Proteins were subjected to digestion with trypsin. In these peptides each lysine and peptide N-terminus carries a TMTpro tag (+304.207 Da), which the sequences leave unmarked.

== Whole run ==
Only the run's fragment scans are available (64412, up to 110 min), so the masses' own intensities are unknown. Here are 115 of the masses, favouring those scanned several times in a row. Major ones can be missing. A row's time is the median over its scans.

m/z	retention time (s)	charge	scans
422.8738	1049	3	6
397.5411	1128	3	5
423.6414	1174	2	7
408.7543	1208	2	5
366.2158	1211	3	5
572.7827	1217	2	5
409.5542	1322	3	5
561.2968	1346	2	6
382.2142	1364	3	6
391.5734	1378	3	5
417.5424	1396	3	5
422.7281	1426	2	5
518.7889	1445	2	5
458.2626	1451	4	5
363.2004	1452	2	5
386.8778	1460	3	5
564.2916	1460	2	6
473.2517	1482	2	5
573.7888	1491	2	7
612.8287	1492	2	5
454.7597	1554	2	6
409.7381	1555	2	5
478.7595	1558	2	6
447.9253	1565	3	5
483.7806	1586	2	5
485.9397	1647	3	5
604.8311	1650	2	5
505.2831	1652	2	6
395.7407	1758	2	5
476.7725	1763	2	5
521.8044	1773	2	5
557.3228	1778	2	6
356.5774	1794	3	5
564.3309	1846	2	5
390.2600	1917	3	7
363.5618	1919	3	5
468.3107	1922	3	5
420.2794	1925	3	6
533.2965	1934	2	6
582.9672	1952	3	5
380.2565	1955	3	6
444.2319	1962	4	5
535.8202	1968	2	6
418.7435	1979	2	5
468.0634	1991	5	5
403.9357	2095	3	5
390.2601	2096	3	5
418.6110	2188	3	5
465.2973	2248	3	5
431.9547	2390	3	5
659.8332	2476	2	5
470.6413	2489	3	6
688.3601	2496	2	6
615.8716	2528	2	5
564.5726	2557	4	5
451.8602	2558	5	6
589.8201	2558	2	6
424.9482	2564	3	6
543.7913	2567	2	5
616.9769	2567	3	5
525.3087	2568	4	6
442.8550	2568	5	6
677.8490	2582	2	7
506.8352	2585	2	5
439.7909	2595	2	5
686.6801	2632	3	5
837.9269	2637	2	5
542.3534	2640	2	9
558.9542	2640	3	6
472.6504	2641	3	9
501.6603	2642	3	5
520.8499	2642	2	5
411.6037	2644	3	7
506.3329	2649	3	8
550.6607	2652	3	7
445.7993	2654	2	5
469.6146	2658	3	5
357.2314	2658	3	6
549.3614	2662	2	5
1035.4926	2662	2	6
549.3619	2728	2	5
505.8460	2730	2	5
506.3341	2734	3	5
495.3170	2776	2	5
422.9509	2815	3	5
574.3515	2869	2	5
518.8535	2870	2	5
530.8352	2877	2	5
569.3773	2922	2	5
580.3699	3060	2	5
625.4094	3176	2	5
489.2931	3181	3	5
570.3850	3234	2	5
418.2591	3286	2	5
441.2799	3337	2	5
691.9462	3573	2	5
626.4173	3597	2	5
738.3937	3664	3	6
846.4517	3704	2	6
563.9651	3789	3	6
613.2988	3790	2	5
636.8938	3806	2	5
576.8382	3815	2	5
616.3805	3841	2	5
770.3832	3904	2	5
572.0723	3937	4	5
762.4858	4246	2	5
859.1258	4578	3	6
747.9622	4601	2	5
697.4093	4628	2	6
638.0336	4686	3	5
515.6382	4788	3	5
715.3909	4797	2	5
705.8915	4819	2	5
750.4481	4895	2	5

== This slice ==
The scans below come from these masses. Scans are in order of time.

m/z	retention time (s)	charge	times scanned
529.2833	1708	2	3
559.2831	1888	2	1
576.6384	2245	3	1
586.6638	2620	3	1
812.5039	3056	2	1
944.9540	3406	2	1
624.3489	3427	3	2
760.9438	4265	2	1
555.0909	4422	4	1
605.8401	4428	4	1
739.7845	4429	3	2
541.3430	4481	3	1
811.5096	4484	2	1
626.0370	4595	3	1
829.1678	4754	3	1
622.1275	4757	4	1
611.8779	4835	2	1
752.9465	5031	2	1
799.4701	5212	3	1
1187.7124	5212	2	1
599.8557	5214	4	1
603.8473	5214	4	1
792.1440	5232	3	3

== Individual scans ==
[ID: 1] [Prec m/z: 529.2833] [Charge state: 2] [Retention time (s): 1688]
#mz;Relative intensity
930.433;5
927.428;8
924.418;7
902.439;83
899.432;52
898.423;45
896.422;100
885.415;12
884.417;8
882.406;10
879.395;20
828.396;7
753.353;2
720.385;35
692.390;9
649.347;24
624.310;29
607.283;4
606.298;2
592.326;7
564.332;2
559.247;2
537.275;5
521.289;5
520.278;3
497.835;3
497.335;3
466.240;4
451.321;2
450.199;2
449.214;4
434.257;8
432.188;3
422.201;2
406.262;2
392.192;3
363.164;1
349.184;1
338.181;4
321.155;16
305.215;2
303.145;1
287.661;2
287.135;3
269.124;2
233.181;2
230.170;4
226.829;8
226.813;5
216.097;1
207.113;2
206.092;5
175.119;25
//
Interpretation: ESAGAYR (confidence 99%)
Marked peaks: {"y1": 175.119, "internal SAG": 216.097, "internal SAGA": 287.135, "cleaved tag": 305.215, "y2-17": 321.155, "y2": 338.181, "internal AGAY": 363.164, "y3-17": 392.192, "a1": 406.262, "b1": 434.257, "y4-17": 449.214, "y4": 466.240, "precursor-18^2": 520.278, "b2": 521.289, "y5": 537.275, "a3": 564.332, "b3": 592.326, "y6-18": 606.298, "y6-17": 607.283, "y6": 624.310, "b4": 649.347, "a5": 692.390, "b5": 720.385}

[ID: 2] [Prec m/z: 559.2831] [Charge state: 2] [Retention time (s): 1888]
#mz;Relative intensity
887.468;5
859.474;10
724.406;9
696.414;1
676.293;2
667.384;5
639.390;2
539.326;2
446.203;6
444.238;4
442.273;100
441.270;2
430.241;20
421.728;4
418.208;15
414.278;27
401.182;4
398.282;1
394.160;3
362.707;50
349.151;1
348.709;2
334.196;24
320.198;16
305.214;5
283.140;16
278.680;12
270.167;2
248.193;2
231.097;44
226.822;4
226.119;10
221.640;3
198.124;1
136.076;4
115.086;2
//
Interpretation: HPQGYPD (confidence 98%)
Marked peaks: {"Y immonium": 136.076, "internal PQ-28": 198.124, "internal PQ": 226.119, "y2": 231.097, "internal PQG": 283.140, "cleaved tag": 305.214, "internal QGY": 349.151, "b4^2": 362.707, "y3": 394.160, "a1": 414.278, "b1": 442.273, "b5^2": 444.238, "internal PQGY": 446.203, "b2": 539.326, "a3": 639.390, "b3": 667.384, "y6": 676.293, "a4": 696.414, "b4": 724.406, "a5": 859.474, "b5": 887.468}

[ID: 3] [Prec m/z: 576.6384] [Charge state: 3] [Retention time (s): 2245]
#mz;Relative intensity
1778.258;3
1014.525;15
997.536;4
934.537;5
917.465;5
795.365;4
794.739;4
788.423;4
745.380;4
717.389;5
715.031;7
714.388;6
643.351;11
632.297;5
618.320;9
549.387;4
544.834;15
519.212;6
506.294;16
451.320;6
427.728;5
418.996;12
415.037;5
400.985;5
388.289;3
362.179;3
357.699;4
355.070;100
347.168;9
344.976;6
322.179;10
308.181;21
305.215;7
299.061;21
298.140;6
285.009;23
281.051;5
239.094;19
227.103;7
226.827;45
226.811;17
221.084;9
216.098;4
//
Interpretation: NSHAPEAVVEGASR (confidence 99%)
Marked peaks: {"cleaved tag": 305.215, "b3^2": 322.179, "b4^2": 357.699, "b2": 506.294, "y6": 618.320, "b3": 643.351, "b4": 714.388, "y7": 717.389, "y8": 788.423, "y9": 917.465, "y10": 1014.525}

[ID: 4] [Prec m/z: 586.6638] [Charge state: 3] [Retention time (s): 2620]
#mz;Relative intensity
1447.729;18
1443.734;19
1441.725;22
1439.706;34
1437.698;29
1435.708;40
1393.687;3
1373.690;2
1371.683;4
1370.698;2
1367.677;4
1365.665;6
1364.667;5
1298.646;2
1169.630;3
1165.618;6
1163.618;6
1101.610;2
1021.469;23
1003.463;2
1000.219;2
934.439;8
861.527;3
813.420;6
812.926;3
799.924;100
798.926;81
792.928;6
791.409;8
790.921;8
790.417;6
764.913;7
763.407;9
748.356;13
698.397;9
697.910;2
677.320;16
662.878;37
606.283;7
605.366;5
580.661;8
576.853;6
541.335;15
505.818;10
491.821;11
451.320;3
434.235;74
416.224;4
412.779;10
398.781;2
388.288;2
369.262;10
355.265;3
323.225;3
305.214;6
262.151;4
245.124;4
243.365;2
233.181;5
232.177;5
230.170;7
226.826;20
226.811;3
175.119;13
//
Interpretation: KSWAAGDATSR (confidence 99%)
Marked peaks: {"y1": 175.119, "y2-17": 245.124, "y2": 262.151, "cleaved tag": 305.214, "b1^2": 369.262, "b2^2": 412.779, "y4-18": 416.224, "y4": 434.235, "b3^2": 505.818, "b4^2": 541.335, "b5^2": 576.853, "precursor-18^3": 580.661, "b6^2": 605.366, "y6": 606.283, "b7^2": 662.878, "y7": 677.320, "b8^2": 698.397, "y8": 748.356, "y9": 934.439, "y10-18": 1003.463, "y10": 1021.469}

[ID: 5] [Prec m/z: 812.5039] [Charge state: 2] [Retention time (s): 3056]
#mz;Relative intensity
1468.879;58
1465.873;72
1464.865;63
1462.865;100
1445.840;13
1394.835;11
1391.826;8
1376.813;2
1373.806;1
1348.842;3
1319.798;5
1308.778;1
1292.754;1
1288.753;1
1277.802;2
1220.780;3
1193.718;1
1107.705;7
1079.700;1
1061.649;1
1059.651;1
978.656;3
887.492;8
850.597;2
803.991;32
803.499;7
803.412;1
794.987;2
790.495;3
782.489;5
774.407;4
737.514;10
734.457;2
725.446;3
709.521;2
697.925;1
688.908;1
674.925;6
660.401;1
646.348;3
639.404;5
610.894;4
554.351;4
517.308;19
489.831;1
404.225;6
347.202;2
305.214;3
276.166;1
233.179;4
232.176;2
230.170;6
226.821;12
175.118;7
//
Interpretation: KLQELGATR (confidence 99%)
Marked peaks: {"y1": 175.118, "y2": 276.166, "cleaved tag": 305.214, "y3": 347.202, "y4": 404.225, "y5": 517.308, "b4^2": 554.351, "b5^2": 610.894, "b6^2": 639.404, "y6": 646.348, "b7^2": 674.925, "a1": 709.521, "b8^2": 725.446, "b1": 737.514, "y7": 774.407, "precursor-18^2": 803.499, "precursor-17^2": 803.991, "b2": 850.597, "y8": 887.492, "b3": 978.656, "a4": 1079.700, "b4": 1107.705, "b5": 1220.780, "b6": 1277.802, "b7": 1348.842}

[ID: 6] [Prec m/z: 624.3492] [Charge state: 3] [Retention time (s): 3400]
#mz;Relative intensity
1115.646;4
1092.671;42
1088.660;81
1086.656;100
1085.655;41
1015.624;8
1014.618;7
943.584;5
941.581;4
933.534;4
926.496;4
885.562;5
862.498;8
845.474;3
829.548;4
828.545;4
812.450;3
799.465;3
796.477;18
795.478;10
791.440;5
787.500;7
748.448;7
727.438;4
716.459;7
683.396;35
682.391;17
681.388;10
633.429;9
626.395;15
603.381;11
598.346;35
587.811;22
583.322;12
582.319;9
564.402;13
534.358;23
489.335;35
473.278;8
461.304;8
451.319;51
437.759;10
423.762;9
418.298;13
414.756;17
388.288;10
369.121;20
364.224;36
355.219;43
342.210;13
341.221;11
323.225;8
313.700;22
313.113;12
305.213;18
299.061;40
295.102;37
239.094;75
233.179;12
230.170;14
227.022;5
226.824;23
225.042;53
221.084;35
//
Interpretation: IAHTFANDVM[Oxidation]K (confidence 99%)
Marked peaks: {"cleaved tag": 305.213, "b3^2": 313.700, "b4-18^2": 355.219, "b4^2": 364.224, "b1": 418.298, "b5^2": 437.759, "y1": 451.319, "b6^2": 473.278, "b2": 489.335, "y2-64": 534.358, "b8^2": 587.811, "b3": 626.395, "y3-64": 633.429, "b4": 727.438, "y4-64": 748.448, "y4": 812.450, "y5-64": 862.498, "y5": 926.496, "y6-64": 933.534}

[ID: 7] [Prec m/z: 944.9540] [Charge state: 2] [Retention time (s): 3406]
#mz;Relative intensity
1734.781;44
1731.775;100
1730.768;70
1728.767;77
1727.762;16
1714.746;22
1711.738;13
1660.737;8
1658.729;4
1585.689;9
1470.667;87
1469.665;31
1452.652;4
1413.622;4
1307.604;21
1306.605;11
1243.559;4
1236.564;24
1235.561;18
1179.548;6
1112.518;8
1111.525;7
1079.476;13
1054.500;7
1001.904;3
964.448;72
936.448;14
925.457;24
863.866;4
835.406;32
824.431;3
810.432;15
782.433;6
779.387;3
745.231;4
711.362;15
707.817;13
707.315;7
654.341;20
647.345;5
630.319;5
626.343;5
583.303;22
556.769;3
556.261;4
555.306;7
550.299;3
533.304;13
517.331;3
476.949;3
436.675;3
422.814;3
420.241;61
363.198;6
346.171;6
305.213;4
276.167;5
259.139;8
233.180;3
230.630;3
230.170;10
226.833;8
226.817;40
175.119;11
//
Interpretation: DYAGVDEGMNGLSTR (confidence 99%)
Marked peaks: {"y1": 175.119, "y2-17": 259.139, "y2": 276.167, "cleaved tag": 305.213, "y3-17": 346.171, "y3": 363.198, "b1": 420.241, "y5": 533.304, "a2": 555.306, "b2": 583.303, "a3": 626.343, "y6-17": 630.319, "y6": 647.345, "b3": 654.341, "b4": 711.362, "a5": 782.433, "b5": 810.432, "y8": 835.406, "b6": 925.457, "precursor-17^2": 936.448, "y9": 964.448, "b7": 1054.500, "y10": 1079.476, "b8": 1111.525, "b8 iso1": 1112.518, "y12": 1235.561, "y12 iso1": 1236.564, "y13": 1306.605, "b11": 1413.622, "y14-17": 1452.652, "y14": 1469.665}

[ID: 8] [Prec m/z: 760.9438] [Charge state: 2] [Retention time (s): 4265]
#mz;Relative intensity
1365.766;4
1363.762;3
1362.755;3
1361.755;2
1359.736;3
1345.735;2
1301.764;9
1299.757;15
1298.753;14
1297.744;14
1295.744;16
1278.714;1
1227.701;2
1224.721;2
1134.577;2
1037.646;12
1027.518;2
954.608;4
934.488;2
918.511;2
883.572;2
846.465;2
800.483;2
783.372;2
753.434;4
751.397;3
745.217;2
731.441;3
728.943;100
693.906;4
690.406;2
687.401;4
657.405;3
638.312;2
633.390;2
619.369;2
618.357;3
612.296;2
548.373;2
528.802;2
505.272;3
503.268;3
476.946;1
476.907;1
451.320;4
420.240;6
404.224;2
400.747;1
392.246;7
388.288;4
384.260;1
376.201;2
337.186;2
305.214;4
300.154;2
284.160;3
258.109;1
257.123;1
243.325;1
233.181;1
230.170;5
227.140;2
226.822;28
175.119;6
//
Interpretation: DM[Oxidation]ALIGQALIR (confidence 90%)
Marked peaks: {"y1": 175.119, "cleaved tag": 305.214, "y3-17": 384.260, "a1": 392.246, "b1": 420.240, "b3": 638.312, "y6": 657.405, "b4-64": 687.401, "precursor-64^2": 728.943, "b4": 751.397, "b5-64": 800.483, "b5-18": 846.465, "y8": 883.572, "y9": 954.608, "y10-64": 1037.646}

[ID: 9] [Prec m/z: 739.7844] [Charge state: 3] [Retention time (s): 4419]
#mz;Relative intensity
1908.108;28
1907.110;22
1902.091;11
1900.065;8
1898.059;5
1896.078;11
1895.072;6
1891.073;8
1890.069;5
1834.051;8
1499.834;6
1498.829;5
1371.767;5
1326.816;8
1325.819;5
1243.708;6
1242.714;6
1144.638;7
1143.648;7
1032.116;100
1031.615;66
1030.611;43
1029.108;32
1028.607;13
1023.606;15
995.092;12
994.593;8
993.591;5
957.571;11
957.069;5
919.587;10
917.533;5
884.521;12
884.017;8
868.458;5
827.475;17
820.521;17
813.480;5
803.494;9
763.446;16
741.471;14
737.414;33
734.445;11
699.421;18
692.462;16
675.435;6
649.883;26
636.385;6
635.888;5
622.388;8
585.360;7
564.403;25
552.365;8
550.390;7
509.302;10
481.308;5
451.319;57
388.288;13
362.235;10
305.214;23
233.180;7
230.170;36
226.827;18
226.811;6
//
Interpretation: GFLDKEVQQLK (confidence 99%)
Marked peaks: {"cleaved tag": 305.214, "b1": 362.235, "y1": 451.319, "a2": 481.308, "b2": 509.302, "y2": 564.403, "b5^2": 585.360, "b3": 622.388, "b6^2": 649.883, "y3-17": 675.435, "y3": 692.462, "b7^2": 699.421, "b4": 737.414, "b8^2": 763.446, "y4-17": 803.494, "y4": 820.521, "b9^2": 827.475, "b10^2": 884.017, "b10^2 iso1": 884.521, "y5": 919.587, "y6-18": 1030.611}

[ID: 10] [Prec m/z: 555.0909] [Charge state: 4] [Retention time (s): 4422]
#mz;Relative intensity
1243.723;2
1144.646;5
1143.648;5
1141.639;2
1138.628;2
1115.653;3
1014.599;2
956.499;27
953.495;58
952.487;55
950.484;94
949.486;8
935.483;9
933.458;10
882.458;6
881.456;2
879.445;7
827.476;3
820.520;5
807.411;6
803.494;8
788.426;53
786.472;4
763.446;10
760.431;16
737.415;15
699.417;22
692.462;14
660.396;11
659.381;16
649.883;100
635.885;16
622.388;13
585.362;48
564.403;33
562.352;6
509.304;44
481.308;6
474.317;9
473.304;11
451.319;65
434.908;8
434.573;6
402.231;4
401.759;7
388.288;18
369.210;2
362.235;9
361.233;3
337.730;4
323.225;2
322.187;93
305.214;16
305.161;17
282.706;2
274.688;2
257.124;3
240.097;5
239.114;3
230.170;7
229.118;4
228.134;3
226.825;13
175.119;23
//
Same neutral mass as scan 9, in a different charge state and at about the same time. The peaks in common include scan 9's b6^2, b7^2, b8^2, b9^2, y1, y2, y3 and y4.
Interpretation: GFLDKEVQQLK (confidence 99%)
Marked peaks: {"y2^2": 282.706, "cleaved tag": 305.214, "b1": 362.235, "y1": 451.319, "a2": 481.308, "b2": 509.304, "y2": 564.403, "b5^2": 585.362, "b3": 622.388, "b6^2": 649.883, "y3": 692.462, "b7^2": 699.417, "b4": 737.415, "b8^2": 763.446, "y4-17": 803.494, "y4": 820.520, "b9^2": 827.476}

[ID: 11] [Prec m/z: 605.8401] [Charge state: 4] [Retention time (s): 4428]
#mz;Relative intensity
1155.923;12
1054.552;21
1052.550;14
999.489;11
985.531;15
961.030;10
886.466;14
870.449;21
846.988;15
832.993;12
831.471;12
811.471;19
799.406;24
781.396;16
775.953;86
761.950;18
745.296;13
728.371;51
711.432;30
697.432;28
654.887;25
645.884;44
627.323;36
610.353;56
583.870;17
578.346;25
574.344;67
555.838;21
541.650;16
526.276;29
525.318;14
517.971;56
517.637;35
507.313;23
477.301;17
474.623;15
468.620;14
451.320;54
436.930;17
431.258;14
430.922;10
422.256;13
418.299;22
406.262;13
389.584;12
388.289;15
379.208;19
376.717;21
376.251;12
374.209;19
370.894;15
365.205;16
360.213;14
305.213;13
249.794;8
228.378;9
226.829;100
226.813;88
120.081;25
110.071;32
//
Interpretation: RLRPGEPPTLEAATTFFGR (confidence 99%)
Marked peaks: {"F immonium": 120.081, "cleaved tag": 305.213, "b7^3": 370.894, "y3": 379.208, "b9^3": 436.930, "b10^3": 474.623, "b6^2": 507.313, "b11^3": 517.637, "b11^3 iso1": 517.971, "y4": 526.276, "b7^2": 555.838, "y5": 627.323, "b9-18^2": 645.884, "b9^2": 654.887, "b10^2": 711.432, "y6": 728.371, "b11^2": 775.953, "y7-18": 781.396, "y7": 799.406, "b12^2": 811.471, "b13^2": 846.988, "y8": 870.449, "y9": 999.489}

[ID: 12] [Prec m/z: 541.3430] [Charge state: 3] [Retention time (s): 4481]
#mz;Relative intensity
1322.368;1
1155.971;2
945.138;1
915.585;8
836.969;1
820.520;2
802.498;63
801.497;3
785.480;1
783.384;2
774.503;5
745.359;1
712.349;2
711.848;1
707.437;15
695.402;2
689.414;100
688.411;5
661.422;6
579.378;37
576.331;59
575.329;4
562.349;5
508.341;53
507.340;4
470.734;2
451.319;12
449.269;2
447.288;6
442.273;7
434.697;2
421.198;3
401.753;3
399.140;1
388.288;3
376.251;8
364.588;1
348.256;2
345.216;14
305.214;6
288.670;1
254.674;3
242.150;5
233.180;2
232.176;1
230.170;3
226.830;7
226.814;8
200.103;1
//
Interpretation: AAELLIQAGK (confidence 99%)
Marked peaks: {"internal QA": 200.103, "internal IQ": 242.150, "y2^2": 254.674, "cleaved tag": 305.214, "a1": 348.256, "b1": 376.251, "b2": 447.288, "y1": 451.319, "y2": 508.341, "y3-17": 562.349, "b3": 576.331, "y3": 579.378, "a4": 661.422, "b4": 689.414, "y4": 707.437, "a5": 774.503, "b5": 802.498, "y5": 820.520, "b6": 915.585}

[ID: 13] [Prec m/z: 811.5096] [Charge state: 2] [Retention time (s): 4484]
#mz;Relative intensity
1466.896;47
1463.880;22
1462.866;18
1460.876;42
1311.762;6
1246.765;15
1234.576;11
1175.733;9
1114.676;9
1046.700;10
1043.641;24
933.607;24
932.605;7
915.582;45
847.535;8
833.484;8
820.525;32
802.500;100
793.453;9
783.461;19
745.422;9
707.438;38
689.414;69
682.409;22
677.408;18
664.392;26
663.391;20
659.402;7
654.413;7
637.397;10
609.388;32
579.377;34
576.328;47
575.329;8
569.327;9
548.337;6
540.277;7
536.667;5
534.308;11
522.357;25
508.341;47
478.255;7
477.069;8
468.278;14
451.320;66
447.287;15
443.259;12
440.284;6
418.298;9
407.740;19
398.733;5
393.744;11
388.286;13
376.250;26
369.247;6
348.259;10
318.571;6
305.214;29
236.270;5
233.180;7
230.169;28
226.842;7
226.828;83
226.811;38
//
Same neutral mass as scan 12, at another charge and at about the same time. The peaks in common include scan 12's b4, b5, b6, y1, y2, y3, y4 and y5.
Interpretation: AAELLIQAGK (confidence 99%)
Marked peaks: {"cleaved tag": 305.214, "a1": 348.259, "b1": 376.250, "b2": 447.287, "y1": 451.320, "y2": 508.341, "a3": 548.337, "b3": 576.328, "y3": 579.377, "b4": 689.414, "y4": 707.438, "b5": 802.500, "y5": 820.525, "b6": 915.582, "y6": 933.607, "b7": 1043.641, "y7": 1046.700, "b8": 1114.676, "y8": 1175.733, "y9": 1246.765}

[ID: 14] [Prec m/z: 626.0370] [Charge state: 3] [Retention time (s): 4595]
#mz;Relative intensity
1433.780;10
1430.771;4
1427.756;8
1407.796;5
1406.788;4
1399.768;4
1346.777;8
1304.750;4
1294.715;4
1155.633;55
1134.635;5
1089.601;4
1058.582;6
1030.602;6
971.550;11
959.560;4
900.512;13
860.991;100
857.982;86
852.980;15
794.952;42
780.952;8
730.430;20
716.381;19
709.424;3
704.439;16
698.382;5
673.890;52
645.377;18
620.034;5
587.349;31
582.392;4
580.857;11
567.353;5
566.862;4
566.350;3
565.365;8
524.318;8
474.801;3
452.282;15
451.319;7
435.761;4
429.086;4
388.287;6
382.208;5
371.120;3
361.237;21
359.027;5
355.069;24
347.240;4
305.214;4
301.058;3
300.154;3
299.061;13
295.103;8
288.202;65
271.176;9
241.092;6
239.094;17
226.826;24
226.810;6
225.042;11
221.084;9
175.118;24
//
Interpretation: FLRPSAAIEGIEIR (confidence 99%)
Marked peaks: {"y1": 175.118, "y2-17": 271.176, "y2": 288.202, "internal IEG": 300.154, "cleaved tag": 305.214, "b3^2": 361.237, "b1": 452.282, "b7^2": 524.318, "b2": 565.365, "b8^2": 580.857, "y5": 587.349, "precursor-18^3": 620.034, "b9^2": 645.377, "b10^2": 673.890, "y6-18": 698.382, "b3-17": 704.439, "b11^2": 730.430, "b12^2": 794.952, "y8": 900.512, "b6-17": 959.560, "y9": 971.550, "b7-17": 1030.602, "y10": 1058.582, "y11": 1155.633, "y12-17": 1294.715, "b10": 1346.777, "y13-17": 1407.796}

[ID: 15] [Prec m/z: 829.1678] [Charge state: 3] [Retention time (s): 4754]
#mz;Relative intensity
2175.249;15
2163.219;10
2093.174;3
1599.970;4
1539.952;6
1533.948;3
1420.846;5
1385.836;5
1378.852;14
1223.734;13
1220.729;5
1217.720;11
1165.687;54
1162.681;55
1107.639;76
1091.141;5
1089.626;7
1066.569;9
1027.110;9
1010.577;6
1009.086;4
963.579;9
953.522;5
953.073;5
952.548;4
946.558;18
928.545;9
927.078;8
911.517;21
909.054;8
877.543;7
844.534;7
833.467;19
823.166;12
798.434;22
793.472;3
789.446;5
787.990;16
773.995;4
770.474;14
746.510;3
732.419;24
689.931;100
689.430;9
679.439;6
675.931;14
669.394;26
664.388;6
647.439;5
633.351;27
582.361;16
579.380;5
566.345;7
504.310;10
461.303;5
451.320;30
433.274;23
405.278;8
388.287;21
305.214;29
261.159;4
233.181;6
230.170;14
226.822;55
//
Interpretation: QAEVTLKPVLESMK (confidence 99%)
Marked peaks: {"cleaved tag": 305.214, "a1": 405.278, "b1": 433.274, "y1": 451.320, "b2": 504.310, "y2": 582.361, "b3": 633.351, "internal TLK": 647.439, "y3": 669.394, "b7^2": 689.931, "b4": 732.419, "internal VTLK": 746.510, "y8^2": 770.474, "b9^2": 787.990, "y4": 798.434, "precursor-18^3": 823.166, "b5": 833.467, "b10^2": 844.534, "y10^2": 877.543, "b11^2": 909.054, "y5": 911.517, "y11^2": 927.078, "b6-18": 928.545, "b6": 946.558, "b13-18^2": 1009.086, "y6": 1010.577, "y13^2": 1027.110, "y7-18": 1089.626, "y7": 1107.639, "b7": 1378.852, "y8": 1539.952}

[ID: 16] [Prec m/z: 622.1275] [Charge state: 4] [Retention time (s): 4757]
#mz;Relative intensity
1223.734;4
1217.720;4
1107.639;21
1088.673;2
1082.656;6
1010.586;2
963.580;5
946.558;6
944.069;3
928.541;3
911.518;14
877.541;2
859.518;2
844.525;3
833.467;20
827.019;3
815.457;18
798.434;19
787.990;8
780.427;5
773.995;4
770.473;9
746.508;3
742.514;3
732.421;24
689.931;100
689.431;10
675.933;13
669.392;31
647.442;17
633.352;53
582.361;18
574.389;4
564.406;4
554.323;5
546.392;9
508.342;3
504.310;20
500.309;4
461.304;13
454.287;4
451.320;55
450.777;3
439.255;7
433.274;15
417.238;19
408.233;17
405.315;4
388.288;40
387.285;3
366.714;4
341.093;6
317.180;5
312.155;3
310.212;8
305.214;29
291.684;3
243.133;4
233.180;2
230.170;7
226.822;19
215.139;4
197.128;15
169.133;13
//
Same neutral mass as scan 15, at another charge and at about the same time. Recurring here: that scan's y2, y3, y4, y5, y6, y7, y8^2 and y10^2.
Interpretation: QAEVTLKPVLESMK (confidence 99%)
Marked peaks: {"internal PV-28": 169.133, "internal PV": 197.128, "internal TL": 215.139, "internal LE": 243.133, "y2^2": 291.684, "cleaved tag": 305.214, "internal PVL": 310.212, "b1": 433.274, "internal PVLE": 439.255, "y1": 451.320, "b2": 504.310, "internal LK": 546.392, "y7^2": 554.323, "y2": 582.361, "b3": 633.352, "internal TLK": 647.442, "y3": 669.392, "b7^2": 689.931, "b4": 732.421, "internal LKPV": 742.514, "internal VTLK": 746.508, "y8^2": 770.473, "y4-18": 780.427, "b9^2": 787.990, "y4": 798.434, "b5-18": 815.457, "y9^2": 827.019, "b5": 833.467, "b10^2": 844.525, "y10^2": 877.541, "y5": 911.518, "b6-18": 928.541, "b6": 946.558, "y6": 1010.586, "y7": 1107.639}

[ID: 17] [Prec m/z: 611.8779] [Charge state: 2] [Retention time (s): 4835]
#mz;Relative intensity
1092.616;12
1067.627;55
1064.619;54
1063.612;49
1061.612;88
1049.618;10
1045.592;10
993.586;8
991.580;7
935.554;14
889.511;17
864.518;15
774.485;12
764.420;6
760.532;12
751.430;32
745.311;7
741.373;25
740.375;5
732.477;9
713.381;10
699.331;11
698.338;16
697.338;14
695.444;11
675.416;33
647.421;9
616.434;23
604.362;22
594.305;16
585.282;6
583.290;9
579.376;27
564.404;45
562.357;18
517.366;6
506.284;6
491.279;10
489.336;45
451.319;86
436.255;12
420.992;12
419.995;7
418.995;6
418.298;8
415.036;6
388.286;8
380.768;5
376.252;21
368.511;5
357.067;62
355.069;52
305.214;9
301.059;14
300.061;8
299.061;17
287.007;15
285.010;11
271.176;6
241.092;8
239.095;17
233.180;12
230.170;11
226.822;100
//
Interpretation: GEIFLALR (confidence 90%)
Marked peaks: {"y2-17": 271.176, "cleaved tag": 305.214, "b2": 491.279, "b3": 604.362, "y6": 732.477, "b4": 751.430, "b5": 864.518, "b6": 935.554}

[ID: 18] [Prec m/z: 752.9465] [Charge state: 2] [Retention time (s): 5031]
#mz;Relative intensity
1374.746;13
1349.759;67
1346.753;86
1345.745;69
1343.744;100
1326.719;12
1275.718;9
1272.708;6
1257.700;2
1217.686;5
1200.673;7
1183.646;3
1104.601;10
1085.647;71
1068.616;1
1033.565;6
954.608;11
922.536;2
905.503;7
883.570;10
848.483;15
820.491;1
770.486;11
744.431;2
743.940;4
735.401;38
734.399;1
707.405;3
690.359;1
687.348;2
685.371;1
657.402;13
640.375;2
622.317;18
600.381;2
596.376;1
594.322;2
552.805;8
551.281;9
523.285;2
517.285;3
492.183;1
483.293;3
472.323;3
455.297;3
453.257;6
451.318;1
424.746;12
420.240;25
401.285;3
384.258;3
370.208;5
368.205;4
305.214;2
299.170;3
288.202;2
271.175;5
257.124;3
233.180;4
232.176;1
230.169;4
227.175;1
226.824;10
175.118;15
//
Compared with scan 8, this peptide measures about 15.99 Da lighter. Recurring here: scan 8's b1, y1, y6, y8 and y9. Moved by the same mass: that scan's b3 to 622.317, b4 to 735.401.
Interpretation: DMALIGQALIR (confidence 99%)
Marked peaks: {"y1": 175.118, "internal LI": 227.175, "internal GQA": 257.124, "y2-17": 271.175, "y2": 288.202, "internal IGQ": 299.170, "cleaved tag": 305.214, "internal IGQA": 370.208, "y3-17": 384.258, "y3": 401.285, "b1": 420.240, "y4-17": 455.297, "y4": 472.323, "a2": 523.285, "b2": 551.281, "a3": 594.322, "y5": 600.381, "b3": 622.317, "y6-17": 640.375, "y6": 657.402, "a4": 707.405, "b4": 735.401, "precursor-18^2": 743.940, "precursor-17^2": 744.431, "y7": 770.486, "a5": 820.491, "b5": 848.483, "y8": 883.570, "b6": 905.503, "y9": 954.608, "b7": 1033.565, "y10-17": 1068.616, "y10": 1085.647, "b8": 1104.601, "b9": 1217.686}

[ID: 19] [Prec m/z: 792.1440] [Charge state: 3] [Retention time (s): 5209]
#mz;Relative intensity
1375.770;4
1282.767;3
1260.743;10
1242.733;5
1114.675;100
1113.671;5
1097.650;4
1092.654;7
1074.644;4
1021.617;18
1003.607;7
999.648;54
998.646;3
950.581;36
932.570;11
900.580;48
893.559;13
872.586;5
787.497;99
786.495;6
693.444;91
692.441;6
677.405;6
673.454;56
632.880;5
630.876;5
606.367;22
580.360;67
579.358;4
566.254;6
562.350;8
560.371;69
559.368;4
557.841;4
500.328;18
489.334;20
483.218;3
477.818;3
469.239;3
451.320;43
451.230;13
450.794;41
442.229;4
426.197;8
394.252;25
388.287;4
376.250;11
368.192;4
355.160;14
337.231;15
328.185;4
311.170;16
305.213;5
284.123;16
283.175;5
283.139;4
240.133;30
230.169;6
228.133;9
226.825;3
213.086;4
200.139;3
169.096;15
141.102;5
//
Interpretation: ALAINLVDPAAAGTVIEK (confidence 99%)
Marked peaks: {"internal PA-28": 141.102, "internal PA": 169.096, "internal IN-28": 200.139, "internal DP": 213.086, "internal IN": 228.133, "internal PAA": 240.133, "internal DPA": 284.123, "cleaved tag": 305.213, "internal PAAA": 311.170, "internal LVD": 328.185, "internal DPAA": 355.160, "internal PAAAG": 368.192, "b1": 376.250, "internal NLVD": 442.229, "y1": 451.320, "internal PAAAGT": 469.239, "b2": 489.334, "b3": 560.371, "y2-18": 562.350, "y2": 580.360, "y10^2": 630.876, "b4": 673.454, "y3": 693.444, "b5": 787.497, "a6": 872.586, "y5": 893.559, "b6": 900.580, "y6-18": 932.570, "y6": 950.581, "b7": 999.648, "y7-18": 1003.607, "y7": 1021.617, "y8-18": 1074.644, "y8": 1092.654, "b8-17": 1097.650, "b8": 1114.675, "y10-18": 1242.733, "y10": 1260.743, "b10": 1282.767, "y11": 1375.770}

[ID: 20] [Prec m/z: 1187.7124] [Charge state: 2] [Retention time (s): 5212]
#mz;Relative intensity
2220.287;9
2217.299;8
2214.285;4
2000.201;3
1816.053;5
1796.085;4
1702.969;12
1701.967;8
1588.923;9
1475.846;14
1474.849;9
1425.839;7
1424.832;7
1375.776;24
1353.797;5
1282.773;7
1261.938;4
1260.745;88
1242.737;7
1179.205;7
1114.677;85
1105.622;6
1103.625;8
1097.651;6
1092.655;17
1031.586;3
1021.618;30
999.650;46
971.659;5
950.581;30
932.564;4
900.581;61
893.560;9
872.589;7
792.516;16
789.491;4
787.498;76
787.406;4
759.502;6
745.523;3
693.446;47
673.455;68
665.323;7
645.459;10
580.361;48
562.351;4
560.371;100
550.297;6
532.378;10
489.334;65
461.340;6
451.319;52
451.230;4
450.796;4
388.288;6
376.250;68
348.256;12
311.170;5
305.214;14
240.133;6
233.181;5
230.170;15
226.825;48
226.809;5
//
The same neutral mass as scan 19, in a different charge state and at about the same time. Shared peaks include scan 19's y2, y3, y5, y6, y7, y8, y10 and y11.
Interpretation: ALAINLVDPAAAGTVIEK (confidence 99%)
Marked peaks: {"internal PAA": 240.133, "cleaved tag": 305.214, "internal PAAA": 311.170, "a1": 348.256, "b1": 376.250, "y1": 451.319, "a2": 461.340, "b2": 489.334, "a3": 532.378, "b3": 560.371, "y2-18": 562.351, "y2": 580.361, "a4": 645.459, "b4": 673.455, "y3": 693.446, "a5": 759.502, "b5": 787.498, "y4": 792.516, "a6": 872.589, "y5": 893.560, "b6": 900.581, "y6-18": 932.564, "y6": 950.581, "a7": 971.659, "b7": 999.650, "y7": 1021.618, "y8": 1092.655, "b8-17": 1097.651, "b8": 1114.677, "precursor-17^2": 1179.205, "y10-18": 1242.737, "y10": 1260.745, "b10": 1282.773, "b11": 1353.797, "y11": 1375.776, "b12": 1424.832, "b12 iso1": 1425.839, "y12": 1474.849, "y12 iso1": 1475.846, "y14": 1701.967, "y14 iso1": 1702.969}

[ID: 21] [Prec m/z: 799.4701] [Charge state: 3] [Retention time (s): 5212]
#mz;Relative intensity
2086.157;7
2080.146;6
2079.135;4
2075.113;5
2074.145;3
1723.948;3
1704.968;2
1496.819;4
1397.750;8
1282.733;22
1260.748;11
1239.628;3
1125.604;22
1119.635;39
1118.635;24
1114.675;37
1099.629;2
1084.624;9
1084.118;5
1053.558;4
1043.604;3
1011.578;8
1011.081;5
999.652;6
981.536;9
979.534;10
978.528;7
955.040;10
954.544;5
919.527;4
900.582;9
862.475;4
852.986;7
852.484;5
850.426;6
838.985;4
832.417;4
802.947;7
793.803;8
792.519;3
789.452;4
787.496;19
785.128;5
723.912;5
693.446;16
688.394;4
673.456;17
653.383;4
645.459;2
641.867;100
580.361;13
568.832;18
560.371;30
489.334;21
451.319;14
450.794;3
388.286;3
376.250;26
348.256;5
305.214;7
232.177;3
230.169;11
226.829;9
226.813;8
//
Interpretation: unknown

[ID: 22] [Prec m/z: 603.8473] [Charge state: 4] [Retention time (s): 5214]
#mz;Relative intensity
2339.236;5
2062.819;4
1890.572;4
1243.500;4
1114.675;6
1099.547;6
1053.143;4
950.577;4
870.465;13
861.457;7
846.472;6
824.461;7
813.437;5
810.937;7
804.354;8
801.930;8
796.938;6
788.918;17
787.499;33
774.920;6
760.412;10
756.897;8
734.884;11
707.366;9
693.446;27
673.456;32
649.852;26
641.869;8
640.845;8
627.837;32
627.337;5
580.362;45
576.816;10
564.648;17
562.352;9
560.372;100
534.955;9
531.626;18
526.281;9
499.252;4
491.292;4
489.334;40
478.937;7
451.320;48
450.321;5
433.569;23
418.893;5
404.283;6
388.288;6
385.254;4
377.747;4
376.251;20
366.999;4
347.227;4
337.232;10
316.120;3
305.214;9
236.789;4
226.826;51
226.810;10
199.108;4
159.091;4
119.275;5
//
Interpretation: unassigned

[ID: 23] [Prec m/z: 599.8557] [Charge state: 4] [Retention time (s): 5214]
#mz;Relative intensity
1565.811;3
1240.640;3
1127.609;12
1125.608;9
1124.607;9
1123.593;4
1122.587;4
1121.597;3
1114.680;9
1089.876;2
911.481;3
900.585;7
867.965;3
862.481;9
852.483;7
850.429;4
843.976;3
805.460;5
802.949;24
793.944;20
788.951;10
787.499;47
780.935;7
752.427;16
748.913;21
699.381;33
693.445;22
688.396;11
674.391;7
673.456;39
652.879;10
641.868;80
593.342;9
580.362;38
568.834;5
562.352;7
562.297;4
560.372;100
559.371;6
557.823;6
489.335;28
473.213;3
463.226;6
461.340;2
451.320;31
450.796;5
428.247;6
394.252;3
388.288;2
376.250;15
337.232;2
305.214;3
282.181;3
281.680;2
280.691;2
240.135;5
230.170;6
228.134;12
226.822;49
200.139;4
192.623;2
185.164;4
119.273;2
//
Interpretation: no reliable match

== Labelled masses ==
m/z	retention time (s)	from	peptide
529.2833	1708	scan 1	ESAGAYR
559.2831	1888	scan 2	HPQGYPD
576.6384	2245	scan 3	NSHAPEAVVEGASR
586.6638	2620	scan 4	KSWAAGDATSR
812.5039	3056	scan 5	KLQELGATR
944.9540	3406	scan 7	DYAGVDEGMNGLSTR
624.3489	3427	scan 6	IAHTFANDVM[Oxidation]K
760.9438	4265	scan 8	DM[Oxidation]ALIGQALIR
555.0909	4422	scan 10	GFLDKEVQQLK
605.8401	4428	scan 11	RLRPGEPPTLEAATTFFGR
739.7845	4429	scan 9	GFLDKEVQQLK
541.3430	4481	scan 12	AAELLIQAGK
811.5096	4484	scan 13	AAELLIQAGK
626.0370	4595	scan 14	FLRPSAAIEGIEIR
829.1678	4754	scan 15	QAEVTLKPVLESMK
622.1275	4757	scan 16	QAEVTLKPVLESMK
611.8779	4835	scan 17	GEIFLALR
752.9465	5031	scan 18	DMALIGQALIR
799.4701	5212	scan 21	unknown
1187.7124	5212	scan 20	ALAINLVDPAAAGTVIEK
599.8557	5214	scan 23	unknown
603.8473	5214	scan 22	unknown
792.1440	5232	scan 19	ALAINLVDPAAAGTVIEK